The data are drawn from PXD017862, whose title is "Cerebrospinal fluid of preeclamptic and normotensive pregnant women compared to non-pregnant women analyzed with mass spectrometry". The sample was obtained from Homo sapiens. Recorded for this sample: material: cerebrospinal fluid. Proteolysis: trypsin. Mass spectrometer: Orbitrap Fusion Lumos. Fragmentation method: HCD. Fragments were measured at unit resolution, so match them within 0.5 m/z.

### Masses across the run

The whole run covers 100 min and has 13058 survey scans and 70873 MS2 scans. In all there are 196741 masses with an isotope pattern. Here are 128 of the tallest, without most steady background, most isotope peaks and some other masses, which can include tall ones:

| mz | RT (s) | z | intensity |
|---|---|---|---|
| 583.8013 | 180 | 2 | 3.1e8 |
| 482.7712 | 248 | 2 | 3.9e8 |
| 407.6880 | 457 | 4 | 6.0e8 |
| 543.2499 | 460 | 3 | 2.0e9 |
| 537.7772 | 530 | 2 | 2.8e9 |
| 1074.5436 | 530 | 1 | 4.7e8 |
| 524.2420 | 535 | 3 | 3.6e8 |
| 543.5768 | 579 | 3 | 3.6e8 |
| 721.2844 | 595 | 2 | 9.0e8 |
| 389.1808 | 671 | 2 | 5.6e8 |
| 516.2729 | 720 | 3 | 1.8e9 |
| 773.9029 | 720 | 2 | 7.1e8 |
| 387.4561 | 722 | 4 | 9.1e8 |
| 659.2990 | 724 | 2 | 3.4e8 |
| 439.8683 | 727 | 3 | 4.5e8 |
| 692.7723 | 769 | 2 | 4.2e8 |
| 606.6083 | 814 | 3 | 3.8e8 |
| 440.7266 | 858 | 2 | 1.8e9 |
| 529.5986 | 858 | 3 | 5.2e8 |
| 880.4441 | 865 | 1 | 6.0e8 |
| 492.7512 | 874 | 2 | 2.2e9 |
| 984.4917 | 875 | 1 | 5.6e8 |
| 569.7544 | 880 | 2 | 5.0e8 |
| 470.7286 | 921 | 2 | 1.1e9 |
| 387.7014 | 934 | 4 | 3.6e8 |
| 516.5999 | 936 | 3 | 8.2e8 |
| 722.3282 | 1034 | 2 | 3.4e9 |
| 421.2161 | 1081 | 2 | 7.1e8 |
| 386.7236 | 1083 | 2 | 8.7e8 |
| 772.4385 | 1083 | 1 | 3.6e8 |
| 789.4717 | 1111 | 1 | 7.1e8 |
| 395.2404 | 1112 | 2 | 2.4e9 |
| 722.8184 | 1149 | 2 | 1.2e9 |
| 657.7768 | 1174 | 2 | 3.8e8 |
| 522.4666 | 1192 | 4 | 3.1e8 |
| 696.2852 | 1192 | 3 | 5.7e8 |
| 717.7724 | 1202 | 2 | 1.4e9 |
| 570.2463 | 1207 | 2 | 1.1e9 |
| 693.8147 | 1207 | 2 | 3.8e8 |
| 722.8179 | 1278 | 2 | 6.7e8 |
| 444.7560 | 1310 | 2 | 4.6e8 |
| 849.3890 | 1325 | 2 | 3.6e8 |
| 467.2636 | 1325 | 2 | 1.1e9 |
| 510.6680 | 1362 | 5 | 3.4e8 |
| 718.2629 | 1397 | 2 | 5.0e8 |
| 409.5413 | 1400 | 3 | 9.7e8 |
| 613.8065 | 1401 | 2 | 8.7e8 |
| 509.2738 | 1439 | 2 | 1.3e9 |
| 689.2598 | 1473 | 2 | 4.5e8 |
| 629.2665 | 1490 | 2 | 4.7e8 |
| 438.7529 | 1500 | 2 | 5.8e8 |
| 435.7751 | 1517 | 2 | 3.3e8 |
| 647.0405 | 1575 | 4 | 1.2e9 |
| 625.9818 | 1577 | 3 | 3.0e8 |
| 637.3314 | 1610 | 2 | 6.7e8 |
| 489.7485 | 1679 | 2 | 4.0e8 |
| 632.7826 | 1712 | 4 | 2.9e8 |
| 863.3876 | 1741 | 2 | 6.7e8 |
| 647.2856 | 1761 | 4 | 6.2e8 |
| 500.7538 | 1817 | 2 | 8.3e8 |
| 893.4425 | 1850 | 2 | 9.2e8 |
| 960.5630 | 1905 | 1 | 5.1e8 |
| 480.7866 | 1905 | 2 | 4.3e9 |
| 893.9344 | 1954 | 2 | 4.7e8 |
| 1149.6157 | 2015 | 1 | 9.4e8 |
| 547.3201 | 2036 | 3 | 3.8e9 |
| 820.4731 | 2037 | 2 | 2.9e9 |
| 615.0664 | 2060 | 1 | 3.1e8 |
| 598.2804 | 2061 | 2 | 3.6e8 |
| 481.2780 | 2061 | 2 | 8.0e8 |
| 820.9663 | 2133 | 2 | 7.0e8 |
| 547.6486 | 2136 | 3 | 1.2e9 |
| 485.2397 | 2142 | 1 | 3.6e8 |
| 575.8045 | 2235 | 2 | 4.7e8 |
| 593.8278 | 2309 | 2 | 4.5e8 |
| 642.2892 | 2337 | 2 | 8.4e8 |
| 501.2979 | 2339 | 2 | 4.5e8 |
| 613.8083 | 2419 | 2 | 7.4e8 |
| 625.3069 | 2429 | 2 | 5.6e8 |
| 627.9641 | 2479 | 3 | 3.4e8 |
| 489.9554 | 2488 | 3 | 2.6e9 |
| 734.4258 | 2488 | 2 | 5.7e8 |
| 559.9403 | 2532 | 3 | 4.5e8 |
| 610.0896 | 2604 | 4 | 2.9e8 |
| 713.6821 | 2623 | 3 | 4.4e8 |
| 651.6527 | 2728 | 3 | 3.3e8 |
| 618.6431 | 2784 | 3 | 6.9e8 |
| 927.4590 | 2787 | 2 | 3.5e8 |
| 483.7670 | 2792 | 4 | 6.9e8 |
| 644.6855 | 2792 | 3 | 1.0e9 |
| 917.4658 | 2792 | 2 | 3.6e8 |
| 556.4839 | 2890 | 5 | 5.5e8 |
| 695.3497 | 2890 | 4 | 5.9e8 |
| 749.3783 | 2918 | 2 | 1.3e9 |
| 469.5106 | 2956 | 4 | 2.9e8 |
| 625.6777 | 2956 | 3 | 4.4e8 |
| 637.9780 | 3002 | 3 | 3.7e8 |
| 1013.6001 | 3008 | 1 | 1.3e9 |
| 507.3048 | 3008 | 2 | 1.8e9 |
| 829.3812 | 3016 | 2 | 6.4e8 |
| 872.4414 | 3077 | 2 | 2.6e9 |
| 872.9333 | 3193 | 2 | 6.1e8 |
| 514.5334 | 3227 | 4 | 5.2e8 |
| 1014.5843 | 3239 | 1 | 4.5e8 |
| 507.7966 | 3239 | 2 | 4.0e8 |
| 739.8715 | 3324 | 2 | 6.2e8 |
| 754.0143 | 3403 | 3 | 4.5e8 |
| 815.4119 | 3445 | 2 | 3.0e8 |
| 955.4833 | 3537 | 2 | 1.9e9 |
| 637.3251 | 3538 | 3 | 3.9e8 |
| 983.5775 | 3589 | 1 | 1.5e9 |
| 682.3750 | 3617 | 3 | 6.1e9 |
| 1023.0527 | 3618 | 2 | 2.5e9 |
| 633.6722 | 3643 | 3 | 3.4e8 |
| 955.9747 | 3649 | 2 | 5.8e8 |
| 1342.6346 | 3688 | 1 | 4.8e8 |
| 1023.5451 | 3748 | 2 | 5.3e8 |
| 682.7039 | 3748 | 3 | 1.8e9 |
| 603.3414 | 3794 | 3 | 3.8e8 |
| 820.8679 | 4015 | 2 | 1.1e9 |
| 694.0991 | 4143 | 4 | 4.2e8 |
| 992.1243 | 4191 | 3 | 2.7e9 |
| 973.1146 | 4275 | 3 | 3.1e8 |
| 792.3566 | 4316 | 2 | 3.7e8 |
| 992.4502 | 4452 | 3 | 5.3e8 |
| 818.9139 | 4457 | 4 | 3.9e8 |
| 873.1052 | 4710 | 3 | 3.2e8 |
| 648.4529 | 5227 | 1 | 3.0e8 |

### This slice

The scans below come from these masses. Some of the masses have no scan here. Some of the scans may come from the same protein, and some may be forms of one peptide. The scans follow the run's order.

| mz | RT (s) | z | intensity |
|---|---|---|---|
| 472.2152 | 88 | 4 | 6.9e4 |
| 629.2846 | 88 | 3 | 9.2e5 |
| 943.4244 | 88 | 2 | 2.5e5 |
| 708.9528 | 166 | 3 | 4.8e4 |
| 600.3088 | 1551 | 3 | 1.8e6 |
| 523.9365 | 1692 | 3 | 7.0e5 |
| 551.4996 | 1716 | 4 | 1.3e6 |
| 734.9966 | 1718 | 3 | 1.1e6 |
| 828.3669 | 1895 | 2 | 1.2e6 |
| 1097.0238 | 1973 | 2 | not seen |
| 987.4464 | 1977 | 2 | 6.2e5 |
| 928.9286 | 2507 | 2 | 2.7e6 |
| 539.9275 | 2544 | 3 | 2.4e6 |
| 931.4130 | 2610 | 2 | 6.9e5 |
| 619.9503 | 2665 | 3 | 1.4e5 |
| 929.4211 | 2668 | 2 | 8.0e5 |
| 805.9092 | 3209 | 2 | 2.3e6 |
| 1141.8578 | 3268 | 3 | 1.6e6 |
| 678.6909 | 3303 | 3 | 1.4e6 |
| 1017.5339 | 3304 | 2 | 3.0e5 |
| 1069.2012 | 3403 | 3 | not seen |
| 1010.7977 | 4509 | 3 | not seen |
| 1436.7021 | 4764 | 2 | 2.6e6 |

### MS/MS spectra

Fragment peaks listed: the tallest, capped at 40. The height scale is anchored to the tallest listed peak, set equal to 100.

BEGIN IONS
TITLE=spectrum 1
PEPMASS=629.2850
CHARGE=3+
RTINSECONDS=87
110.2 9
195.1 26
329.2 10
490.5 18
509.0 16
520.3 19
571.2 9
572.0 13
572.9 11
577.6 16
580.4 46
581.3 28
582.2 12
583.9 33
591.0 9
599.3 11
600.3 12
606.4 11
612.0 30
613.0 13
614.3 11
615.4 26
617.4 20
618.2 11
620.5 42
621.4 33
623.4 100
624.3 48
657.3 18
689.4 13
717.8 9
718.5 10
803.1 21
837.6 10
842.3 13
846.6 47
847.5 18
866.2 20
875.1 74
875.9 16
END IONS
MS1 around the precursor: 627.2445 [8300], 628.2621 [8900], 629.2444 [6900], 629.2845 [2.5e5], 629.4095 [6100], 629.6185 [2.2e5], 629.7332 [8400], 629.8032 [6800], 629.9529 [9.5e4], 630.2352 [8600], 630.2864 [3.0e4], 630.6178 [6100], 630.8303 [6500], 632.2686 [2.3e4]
Best candidate: HGSGLGHSSSHGQHGSGSGR
ID confidence: confident
Ion assignments: 195.1 b2; 329.2 y7²⁺; 490.5 y10²⁺; 520.3 y6; 577.6 y12²⁺ or y19-H2O³⁺; 583.9 y19³⁺; 606.4 b13-H2O²⁺; 615.4 b13²⁺; 623.4 prec-H2O³⁺; 657.3 y7; 689.4 y14²⁺; 717.8 y15²⁺; 803.1 y17²⁺; 842.3 y9; 846.6 y18²⁺; 875.1 y19²⁺

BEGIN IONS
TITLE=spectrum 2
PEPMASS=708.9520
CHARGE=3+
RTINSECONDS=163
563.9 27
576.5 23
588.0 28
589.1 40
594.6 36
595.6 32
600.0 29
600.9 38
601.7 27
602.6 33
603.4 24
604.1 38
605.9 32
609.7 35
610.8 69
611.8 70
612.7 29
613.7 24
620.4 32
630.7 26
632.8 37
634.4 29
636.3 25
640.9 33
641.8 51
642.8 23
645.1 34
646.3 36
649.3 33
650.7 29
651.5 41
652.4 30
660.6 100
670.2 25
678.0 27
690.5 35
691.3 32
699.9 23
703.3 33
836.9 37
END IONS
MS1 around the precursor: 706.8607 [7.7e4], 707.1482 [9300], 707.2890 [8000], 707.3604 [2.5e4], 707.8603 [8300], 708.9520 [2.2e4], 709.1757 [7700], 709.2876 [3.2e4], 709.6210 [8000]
Best candidate: GEQ(deam)HGSSSGSSSSYGQ(deam)HGSGSR
ID confidence: tentative
Ion assignments: 605.9 y12²⁺; 649.3 y13²⁺; 670.2 b14²⁺; 678.0 y14²⁺; 836.9 y18²⁺

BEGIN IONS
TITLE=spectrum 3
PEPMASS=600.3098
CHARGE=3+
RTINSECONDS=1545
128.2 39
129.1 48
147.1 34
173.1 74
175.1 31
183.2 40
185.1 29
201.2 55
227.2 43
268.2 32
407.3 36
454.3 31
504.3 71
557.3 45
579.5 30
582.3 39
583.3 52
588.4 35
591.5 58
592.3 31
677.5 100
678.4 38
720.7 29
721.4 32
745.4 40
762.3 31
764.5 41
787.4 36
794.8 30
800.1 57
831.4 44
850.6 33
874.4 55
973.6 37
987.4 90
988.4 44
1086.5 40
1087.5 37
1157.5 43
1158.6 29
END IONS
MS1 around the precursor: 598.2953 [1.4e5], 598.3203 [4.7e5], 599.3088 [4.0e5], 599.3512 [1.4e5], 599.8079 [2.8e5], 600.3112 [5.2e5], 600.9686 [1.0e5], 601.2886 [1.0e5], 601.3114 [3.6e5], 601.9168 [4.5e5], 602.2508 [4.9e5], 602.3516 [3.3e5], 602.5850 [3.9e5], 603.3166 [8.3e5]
Best candidate: VTASSPVAVLSGHSC(cam)AQK
ID confidence: confident
Ion assignments: 129.1 y1-H2O; 147.1 y1; 173.1 a2; 201.2 b2; 454.3 b10-H2O²⁺; 579.5 y11²⁺; 677.5 y13²⁺; 720.7 y14²⁺; 764.5 y15²⁺; 787.4 y7; 800.1 y16²⁺; 850.6 y17²⁺; 874.4 y8; 987.4 y9; 988.4 y9 M+1; 1086.5 y10; 1157.5 y11; 1158.6 y11 M+1

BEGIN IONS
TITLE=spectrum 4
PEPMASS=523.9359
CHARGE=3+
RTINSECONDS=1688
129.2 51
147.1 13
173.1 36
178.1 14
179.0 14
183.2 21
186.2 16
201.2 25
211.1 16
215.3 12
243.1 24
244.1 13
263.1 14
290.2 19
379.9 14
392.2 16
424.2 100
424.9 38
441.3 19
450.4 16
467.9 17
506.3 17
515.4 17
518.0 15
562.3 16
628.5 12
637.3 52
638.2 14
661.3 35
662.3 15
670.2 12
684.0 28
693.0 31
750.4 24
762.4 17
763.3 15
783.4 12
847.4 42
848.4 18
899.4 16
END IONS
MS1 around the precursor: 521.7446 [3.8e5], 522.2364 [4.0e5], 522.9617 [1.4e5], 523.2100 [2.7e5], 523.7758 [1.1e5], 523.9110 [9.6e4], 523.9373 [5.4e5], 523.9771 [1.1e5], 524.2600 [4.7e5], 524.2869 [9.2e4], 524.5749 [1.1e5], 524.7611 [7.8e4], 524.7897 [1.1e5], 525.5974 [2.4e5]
Best candidate: GKEGWIHTVCINGR
ID confidence: confident
Ion assignments: 186.2 b2; 450.4 y8²⁺; 518.0 prec-H2O³⁺; 562.3 y5; 628.5 y11²⁺; 661.3 y6; 662.3 y6 M+1; 670.2 b12²⁺; 684.0 y12-H2O²⁺; 693.0 y12²⁺; 762.4 y7; 899.4 y8

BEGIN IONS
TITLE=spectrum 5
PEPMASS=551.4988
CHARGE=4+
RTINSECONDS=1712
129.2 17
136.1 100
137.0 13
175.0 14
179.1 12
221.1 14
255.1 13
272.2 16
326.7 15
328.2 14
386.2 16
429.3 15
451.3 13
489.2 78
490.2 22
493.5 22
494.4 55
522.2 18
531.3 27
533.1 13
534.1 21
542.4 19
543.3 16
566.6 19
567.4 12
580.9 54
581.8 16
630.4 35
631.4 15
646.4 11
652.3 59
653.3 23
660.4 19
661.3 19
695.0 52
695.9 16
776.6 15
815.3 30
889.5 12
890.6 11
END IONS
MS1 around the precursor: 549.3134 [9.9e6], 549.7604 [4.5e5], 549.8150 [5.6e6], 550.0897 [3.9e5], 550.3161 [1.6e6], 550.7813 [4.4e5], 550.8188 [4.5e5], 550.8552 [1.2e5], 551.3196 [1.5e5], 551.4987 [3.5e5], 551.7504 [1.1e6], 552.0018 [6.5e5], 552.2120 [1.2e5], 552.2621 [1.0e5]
Best candidate: TKEEYGHSEVVEYYCNPR
ID confidence: confident
Ion assignments: 136.1 imm. Y; 175.0 y1; 272.2 y2; 386.2 y3; 489.2 y4; 490.2 y4 M+1; 522.2 y8²⁺ or b9-H2O²⁺; 531.3 b9²⁺; 580.9 b10²⁺; 630.4 b11²⁺; 652.3 y5; 653.3 y5 M+1; 695.0 b12²⁺; 776.6 b13²⁺ or y13²⁺; 815.3 y6

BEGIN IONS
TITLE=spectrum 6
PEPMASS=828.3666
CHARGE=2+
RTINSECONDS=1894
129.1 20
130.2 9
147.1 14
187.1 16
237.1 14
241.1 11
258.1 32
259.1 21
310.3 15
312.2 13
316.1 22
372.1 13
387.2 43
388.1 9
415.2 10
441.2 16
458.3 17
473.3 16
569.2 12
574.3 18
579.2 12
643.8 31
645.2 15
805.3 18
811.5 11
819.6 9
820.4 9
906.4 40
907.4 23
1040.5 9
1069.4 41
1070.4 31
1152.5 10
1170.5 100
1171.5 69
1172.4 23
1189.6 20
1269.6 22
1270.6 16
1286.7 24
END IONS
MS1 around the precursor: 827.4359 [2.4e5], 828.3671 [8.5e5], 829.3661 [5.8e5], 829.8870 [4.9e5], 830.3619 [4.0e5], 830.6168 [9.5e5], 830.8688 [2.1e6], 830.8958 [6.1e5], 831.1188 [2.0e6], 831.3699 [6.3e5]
Best candidate: AGEQ(deam)VTYTC(cam)ATYYK
ID confidence: fairly confident
Ion assignments: 129.1 b2; 147.1 y1; 258.1 b3; 310.3 y2; 387.2 b4; 388.1 b4 M+1; 458.3 a5; 473.3 y3; 569.2 b6-H2O; 574.3 y4; 645.2 y5; 805.3 y6; 819.6 prec-H2O²⁺; 906.4 y7; 907.4 y7 M+1; 1069.4 y8; 1070.4 y8 M+1; 1152.5 y9-H2O; 1170.5 y9; 1171.5 y9 M+1; 1269.6 y10; 1270.6 y10 M+1

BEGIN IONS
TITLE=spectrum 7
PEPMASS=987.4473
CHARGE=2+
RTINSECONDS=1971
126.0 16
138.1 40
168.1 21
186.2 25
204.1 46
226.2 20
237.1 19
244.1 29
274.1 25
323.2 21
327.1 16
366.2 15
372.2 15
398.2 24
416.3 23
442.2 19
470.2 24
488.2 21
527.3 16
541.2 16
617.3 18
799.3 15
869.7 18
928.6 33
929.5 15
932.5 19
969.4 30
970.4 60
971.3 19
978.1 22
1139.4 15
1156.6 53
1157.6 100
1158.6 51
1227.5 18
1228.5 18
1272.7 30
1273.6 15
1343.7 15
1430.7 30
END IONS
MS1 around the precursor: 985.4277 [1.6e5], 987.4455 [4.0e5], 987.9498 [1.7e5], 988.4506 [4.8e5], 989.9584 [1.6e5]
Best candidate: GGETAQSADPQWEQ(deam)LNNK
ID confidence: fairly confident
Ion assignments: 226.2 b3-H2O; 244.1 b3; 327.1 b4-H2O; 398.2 b5-H2O; 416.3 b5; 470.2 y4-H2O; 488.2 y4; 527.3 b6-NH3; 617.3 y5; 799.3 b9-H2O; 932.5 y7; 1157.6 y9; 1158.6 y9 M+1; 1272.7 y10; 1273.6 y10 M+1; 1343.7 y11; 1430.7 y12

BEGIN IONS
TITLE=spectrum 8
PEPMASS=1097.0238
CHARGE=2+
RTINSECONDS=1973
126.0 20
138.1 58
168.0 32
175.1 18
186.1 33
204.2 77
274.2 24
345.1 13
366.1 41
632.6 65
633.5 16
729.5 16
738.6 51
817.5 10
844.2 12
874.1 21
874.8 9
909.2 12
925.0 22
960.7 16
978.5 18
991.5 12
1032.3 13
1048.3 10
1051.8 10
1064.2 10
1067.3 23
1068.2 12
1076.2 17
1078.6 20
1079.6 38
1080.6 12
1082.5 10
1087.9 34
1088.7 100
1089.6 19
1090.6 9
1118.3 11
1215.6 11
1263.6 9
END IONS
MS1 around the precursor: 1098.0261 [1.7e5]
Best candidate: IVSSAMEPDREYHFGQ(deam)AVR
ID confidence: fairly confident
Ion assignments: 175.1 y1; 274.2 y2; 345.1 y3; 632.6 y10²⁺; 729.5 y12-H2O²⁺; 738.6 y12²⁺; 925.0 b16²⁺; 960.7 b17²⁺ or y8-H2O; 978.5 y8; 1087.9 prec-H2O²⁺; 1215.6 b11; 1263.6 y10

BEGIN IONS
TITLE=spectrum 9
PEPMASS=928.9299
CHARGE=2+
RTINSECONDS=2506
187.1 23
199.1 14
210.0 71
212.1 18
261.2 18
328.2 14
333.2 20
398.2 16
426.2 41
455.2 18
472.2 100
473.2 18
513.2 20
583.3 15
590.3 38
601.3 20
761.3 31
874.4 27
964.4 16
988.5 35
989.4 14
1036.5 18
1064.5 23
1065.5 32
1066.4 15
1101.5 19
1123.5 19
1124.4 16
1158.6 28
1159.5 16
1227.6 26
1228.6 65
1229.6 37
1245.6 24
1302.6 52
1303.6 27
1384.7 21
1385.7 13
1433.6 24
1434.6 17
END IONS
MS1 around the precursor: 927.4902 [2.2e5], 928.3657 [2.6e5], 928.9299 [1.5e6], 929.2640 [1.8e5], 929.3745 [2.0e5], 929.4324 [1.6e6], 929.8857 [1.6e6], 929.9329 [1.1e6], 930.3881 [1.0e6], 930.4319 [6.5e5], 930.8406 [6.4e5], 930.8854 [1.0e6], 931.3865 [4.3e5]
Best candidate: ESEQGVYTC(cam)TAQGIWK
ID confidence: tentative
Ion assignments: 199.1 b2-H2O; 328.2 b3-H2O; 333.2 y2; 513.2 b5-H2O; 1036.5 b9-H2O; 1064.5 y9; 1227.6 y10

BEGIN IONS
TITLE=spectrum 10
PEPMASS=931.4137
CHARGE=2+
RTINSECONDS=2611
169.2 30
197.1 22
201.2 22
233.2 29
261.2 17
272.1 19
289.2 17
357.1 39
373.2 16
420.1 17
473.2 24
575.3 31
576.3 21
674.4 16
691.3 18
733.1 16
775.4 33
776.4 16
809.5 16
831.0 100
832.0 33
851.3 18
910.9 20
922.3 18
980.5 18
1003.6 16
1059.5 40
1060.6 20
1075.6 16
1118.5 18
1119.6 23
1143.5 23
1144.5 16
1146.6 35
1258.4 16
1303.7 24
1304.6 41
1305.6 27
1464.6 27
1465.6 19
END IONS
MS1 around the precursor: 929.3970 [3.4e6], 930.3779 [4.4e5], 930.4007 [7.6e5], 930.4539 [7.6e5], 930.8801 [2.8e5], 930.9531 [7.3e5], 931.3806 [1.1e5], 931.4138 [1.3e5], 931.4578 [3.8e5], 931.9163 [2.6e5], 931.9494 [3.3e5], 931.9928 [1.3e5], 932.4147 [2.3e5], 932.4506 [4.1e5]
Best candidate: FIQSQDYQ(deam)C(cam)SALMGGR
ID confidence: confident
Ion assignments: 233.2 a2; 261.2 b2; 272.1 y3-NH3; 289.2 y3; 420.1 y4; 674.4 y7-NH3; 691.3 y7; 851.3 y8; 922.3 prec-H2O²⁺; 980.5 y9; 1143.5 y10; 1144.5 y10 M+1; 1258.4 y11 or b10

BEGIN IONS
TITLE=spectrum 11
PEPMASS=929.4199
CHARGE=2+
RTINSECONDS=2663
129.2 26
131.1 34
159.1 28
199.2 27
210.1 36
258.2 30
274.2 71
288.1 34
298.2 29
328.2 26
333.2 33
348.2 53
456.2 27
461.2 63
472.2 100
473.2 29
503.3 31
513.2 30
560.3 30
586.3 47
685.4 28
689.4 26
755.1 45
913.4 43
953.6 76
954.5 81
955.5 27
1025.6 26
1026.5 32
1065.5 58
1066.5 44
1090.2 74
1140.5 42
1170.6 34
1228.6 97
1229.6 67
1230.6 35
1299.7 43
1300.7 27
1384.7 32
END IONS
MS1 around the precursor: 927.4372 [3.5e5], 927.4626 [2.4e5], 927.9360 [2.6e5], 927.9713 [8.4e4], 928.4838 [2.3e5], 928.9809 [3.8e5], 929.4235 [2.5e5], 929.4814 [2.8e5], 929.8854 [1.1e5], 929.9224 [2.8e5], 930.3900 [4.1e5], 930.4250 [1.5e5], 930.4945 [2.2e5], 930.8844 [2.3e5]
Best candidate: ESEQGVYTC(cam)TAQ(deam)GIWK
ID confidence: fairly confident
Ion assignments: 129.2 y1-H2O; 159.1 imm. W; 199.2 b2-H2O; 328.2 b3-H2O; 333.2 y2; 456.2 b4-H2O; 503.3 y4; 513.2 b5-H2O; 685.4 y6-H2O; 1065.5 y9; 1066.5 y9 M+1; 1228.6 y10; 1229.6 y10 M+1; 1384.7 y12

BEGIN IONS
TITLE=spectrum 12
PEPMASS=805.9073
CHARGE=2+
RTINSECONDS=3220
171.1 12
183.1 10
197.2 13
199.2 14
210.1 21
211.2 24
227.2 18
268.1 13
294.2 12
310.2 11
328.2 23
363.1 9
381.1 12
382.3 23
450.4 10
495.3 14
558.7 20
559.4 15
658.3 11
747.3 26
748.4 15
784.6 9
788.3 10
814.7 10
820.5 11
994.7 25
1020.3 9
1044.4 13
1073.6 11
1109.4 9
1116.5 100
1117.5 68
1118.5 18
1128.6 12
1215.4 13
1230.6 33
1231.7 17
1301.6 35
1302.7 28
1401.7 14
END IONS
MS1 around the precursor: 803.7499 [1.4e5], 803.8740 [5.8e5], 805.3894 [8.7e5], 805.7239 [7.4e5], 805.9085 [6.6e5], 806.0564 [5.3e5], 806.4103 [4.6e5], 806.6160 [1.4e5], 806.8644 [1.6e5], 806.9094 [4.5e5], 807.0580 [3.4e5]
Best candidate: LPVANPQACENWLR
ID confidence: fairly confident
Ion assignments: 183.1 a2; 211.2 b2; 310.2 b3; 363.1 b4-H2O; 495.3 b5; 558.7 y9²⁺; 820.5 y6; 1116.5 y9; 1117.5 y9 M+1; 1230.6 y10; 1231.7 y10 M+1; 1301.6 y11; 1302.7 y11 M+1

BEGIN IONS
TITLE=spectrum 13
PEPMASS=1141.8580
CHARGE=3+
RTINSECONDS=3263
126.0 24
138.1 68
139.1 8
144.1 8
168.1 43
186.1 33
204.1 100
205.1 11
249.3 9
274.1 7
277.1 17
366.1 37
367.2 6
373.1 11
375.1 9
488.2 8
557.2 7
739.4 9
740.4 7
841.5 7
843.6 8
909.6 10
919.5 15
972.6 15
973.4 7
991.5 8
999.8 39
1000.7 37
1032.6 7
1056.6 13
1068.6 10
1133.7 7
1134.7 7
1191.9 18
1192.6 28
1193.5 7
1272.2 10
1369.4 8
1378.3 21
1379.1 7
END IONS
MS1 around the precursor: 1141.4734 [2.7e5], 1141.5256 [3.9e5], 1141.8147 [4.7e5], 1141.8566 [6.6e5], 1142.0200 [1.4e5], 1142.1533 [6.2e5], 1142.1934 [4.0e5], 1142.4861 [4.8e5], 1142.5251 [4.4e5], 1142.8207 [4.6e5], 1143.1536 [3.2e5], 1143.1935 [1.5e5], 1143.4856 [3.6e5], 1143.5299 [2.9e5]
Best candidate: IYMTC(cam)PDC(cam)PSSIPTDSSNHQVLEAATESLAK picked at isotope +1
ID confidence: doubtful
Also possible: IYMTC(cam)PDC(cam)PSSIPTDSSNHQ(deam)VLEAATESLAK - doubtful; IYMTC(cam)PDC(cam)PSSIPTDSSN(deam)HQVLEAATESLAK - doubtful
Ion assignments under the best match: 249.3 a2; 274.1 y5²⁺; 277.1 b2; 919.5 y9; 972.6 y27³⁺; 999.8 y19²⁺; 1032.6 y10; 1191.9 y23²⁺

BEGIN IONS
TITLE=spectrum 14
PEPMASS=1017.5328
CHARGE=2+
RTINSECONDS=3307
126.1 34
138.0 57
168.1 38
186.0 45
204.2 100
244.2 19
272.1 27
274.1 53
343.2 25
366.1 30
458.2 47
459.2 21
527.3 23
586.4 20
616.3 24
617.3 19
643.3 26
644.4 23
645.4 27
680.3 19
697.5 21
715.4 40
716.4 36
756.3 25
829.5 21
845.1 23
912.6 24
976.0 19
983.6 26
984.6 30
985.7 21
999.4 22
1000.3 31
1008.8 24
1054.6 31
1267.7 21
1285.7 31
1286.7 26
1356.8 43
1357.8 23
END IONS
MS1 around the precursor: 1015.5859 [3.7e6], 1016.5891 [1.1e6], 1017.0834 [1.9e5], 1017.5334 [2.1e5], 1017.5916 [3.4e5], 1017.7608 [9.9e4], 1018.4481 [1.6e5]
Best candidate: SLAAYTAACQAAGVAVKPWR
ID confidence: confident
Ion assignments: 244.2 a3; 272.1 b3; 343.2 b4; 458.2 y3; 586.4 y4; 643.3 y12²⁺; 756.3 y6; 912.6 y8; 983.6 y9; 1008.8 prec-H2O²⁺; 1054.6 y10; 1267.7 y12-H2O; 1285.7 y12; 1286.7 y12 M+1; 1356.8 y13; 1357.8 y13 M+1

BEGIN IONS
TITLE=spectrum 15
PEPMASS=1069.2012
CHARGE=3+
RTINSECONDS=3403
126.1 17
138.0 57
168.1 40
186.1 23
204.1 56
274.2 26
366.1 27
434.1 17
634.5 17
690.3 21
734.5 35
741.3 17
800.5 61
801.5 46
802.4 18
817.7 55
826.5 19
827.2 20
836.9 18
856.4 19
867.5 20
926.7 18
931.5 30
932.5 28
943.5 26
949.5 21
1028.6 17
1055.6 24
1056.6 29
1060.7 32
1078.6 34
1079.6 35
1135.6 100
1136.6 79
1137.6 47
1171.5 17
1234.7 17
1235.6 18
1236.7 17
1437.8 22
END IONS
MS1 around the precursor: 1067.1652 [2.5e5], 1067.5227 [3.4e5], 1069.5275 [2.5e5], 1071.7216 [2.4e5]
Best candidate: HQGTITVN(deam)EEGTQATTVTTVGFMPLSTQVR picked at isotope +1
ID confidence: tentative
Also possible: HQGTITVNEEGTQ(deam)ATTVTTVGFMPLSTQVR picked at isotope +1 - doubtful; HQ(deam)GTITVNEEGTQATTVTTVGFMPLSTQ(deam)VR - doubtful; HQGTITVNEEGTQ(deam)ATTVTTVGFMPLSTQ(deam)VR - doubtful
Ion assignments under the best match: 274.2 y2; 734.5 b14²⁺; 800.5 y7; 826.5 b16-H2O²⁺; 926.7 b18-H2O²⁺; 931.5 y8; 1078.6 y9; 1135.6 y10; 1136.6 y10 M+1; 1234.7 y11

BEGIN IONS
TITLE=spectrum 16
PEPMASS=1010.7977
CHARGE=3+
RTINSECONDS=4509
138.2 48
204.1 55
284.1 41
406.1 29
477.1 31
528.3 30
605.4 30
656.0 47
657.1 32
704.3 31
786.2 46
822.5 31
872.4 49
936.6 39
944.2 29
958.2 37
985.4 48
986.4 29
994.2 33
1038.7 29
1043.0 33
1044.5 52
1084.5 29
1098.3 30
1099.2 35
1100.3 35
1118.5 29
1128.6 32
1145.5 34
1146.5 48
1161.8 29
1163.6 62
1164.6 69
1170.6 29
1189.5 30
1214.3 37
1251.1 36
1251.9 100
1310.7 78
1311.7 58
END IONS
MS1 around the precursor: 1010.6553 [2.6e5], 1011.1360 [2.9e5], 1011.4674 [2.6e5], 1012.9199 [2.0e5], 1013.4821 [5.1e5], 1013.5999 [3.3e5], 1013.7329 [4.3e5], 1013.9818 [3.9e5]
Best candidate: none found

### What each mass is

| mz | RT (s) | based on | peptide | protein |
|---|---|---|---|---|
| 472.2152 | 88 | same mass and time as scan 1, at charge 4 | HGSGLGHSSSHGQHGSGSGR | HRNR, a contaminant |
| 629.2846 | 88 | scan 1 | HGSGLGHSSSHGQHGSGSGR | HRNR, a contaminant |
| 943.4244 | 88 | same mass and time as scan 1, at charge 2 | HGSGLGHSSSHGQHGSGSGR | HRNR, a contaminant |
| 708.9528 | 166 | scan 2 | GEQ(deam)HGSSSGSSSSYGQ(deam)HGSGSR (only a guess) | HRNR, a contaminant, if the peptide is right |
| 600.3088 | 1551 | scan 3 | VTASSPVAVLSGHSC(cam)AQK | FCGBP |
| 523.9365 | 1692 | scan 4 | GKEGWIHTVCINGR | CFH |
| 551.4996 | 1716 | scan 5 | TKEEYGHSEVVEYYCNPR | CFH |
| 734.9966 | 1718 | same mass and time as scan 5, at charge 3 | TKEEYGHSEVVEYYCNPR | CFH |
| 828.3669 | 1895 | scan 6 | AGEQ(deam)VTYTC(cam)ATYYK | CFH |
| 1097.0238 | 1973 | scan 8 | IVSSAMEPDREYHFGQ(deam)AVR | CFH |
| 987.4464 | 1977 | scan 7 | GGETAQSADPQWEQ(deam)LNNK | SERPIND1 |
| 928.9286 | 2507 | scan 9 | ESEQGVYTC(cam)TAQGIWK (uncertain) | C1R, if the peptide is right |
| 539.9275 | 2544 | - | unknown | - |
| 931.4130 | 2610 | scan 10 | FIQSQDYQ(deam)C(cam)SALMGGR | CSF1R |
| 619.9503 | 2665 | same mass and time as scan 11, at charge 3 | ESEQGVYTC(cam)TAQ(deam)GIWK | C1R |
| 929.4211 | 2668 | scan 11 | ESEQGVYTC(cam)TAQ(deam)GIWK | C1R |
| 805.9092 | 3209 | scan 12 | LPVANPQACENWLR | C1R |
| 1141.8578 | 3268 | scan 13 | IYMTC(cam)PDC(cam)PSSIPTDSSNHQVLEAATESLAK picked at isotope +1 (only a guess) | FETUB, if the peptide is right |
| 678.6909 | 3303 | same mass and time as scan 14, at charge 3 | SLAAYTAACQAAGVAVKPWR | FCGBP |
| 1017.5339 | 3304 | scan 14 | SLAAYTAACQAAGVAVKPWR | FCGBP |
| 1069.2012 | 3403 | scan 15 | HQGTITVN(deam)EEGTQATTVTTVGFMPLSTQVR picked at isotope +1 (modification uncertain) | SERPIND1 |
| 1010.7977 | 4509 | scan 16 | unknown | - |
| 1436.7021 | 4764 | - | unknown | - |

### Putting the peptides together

- Scans 3 and 14: 2 peptides of IgGFc-binding protein (FCGBP, Q9Y6R7). These scans cover residues 214-231 and 5093-5112 of its 5405 residues.
- Scans 4, 5, 6 and 8: 4 peptides of Complement factor H (CFH, P08603). These scans cover residues 157-175, 645-662, 783-796 and 1010-1023 of its 1231 residues.
- Scans 7 and 15: 2 peptides of Heparin cofactor 2 (SERPIND1, P05546). These scans cover residues 31-48 and 439-468 of its 499 residues.
- Scans 11 and 12: 2 peptides of Complement C1r subcomponent (C1R, P00736). These scans cover residues 421-436 and 612-625 of its 705 residues. Scan 9 may belong here too.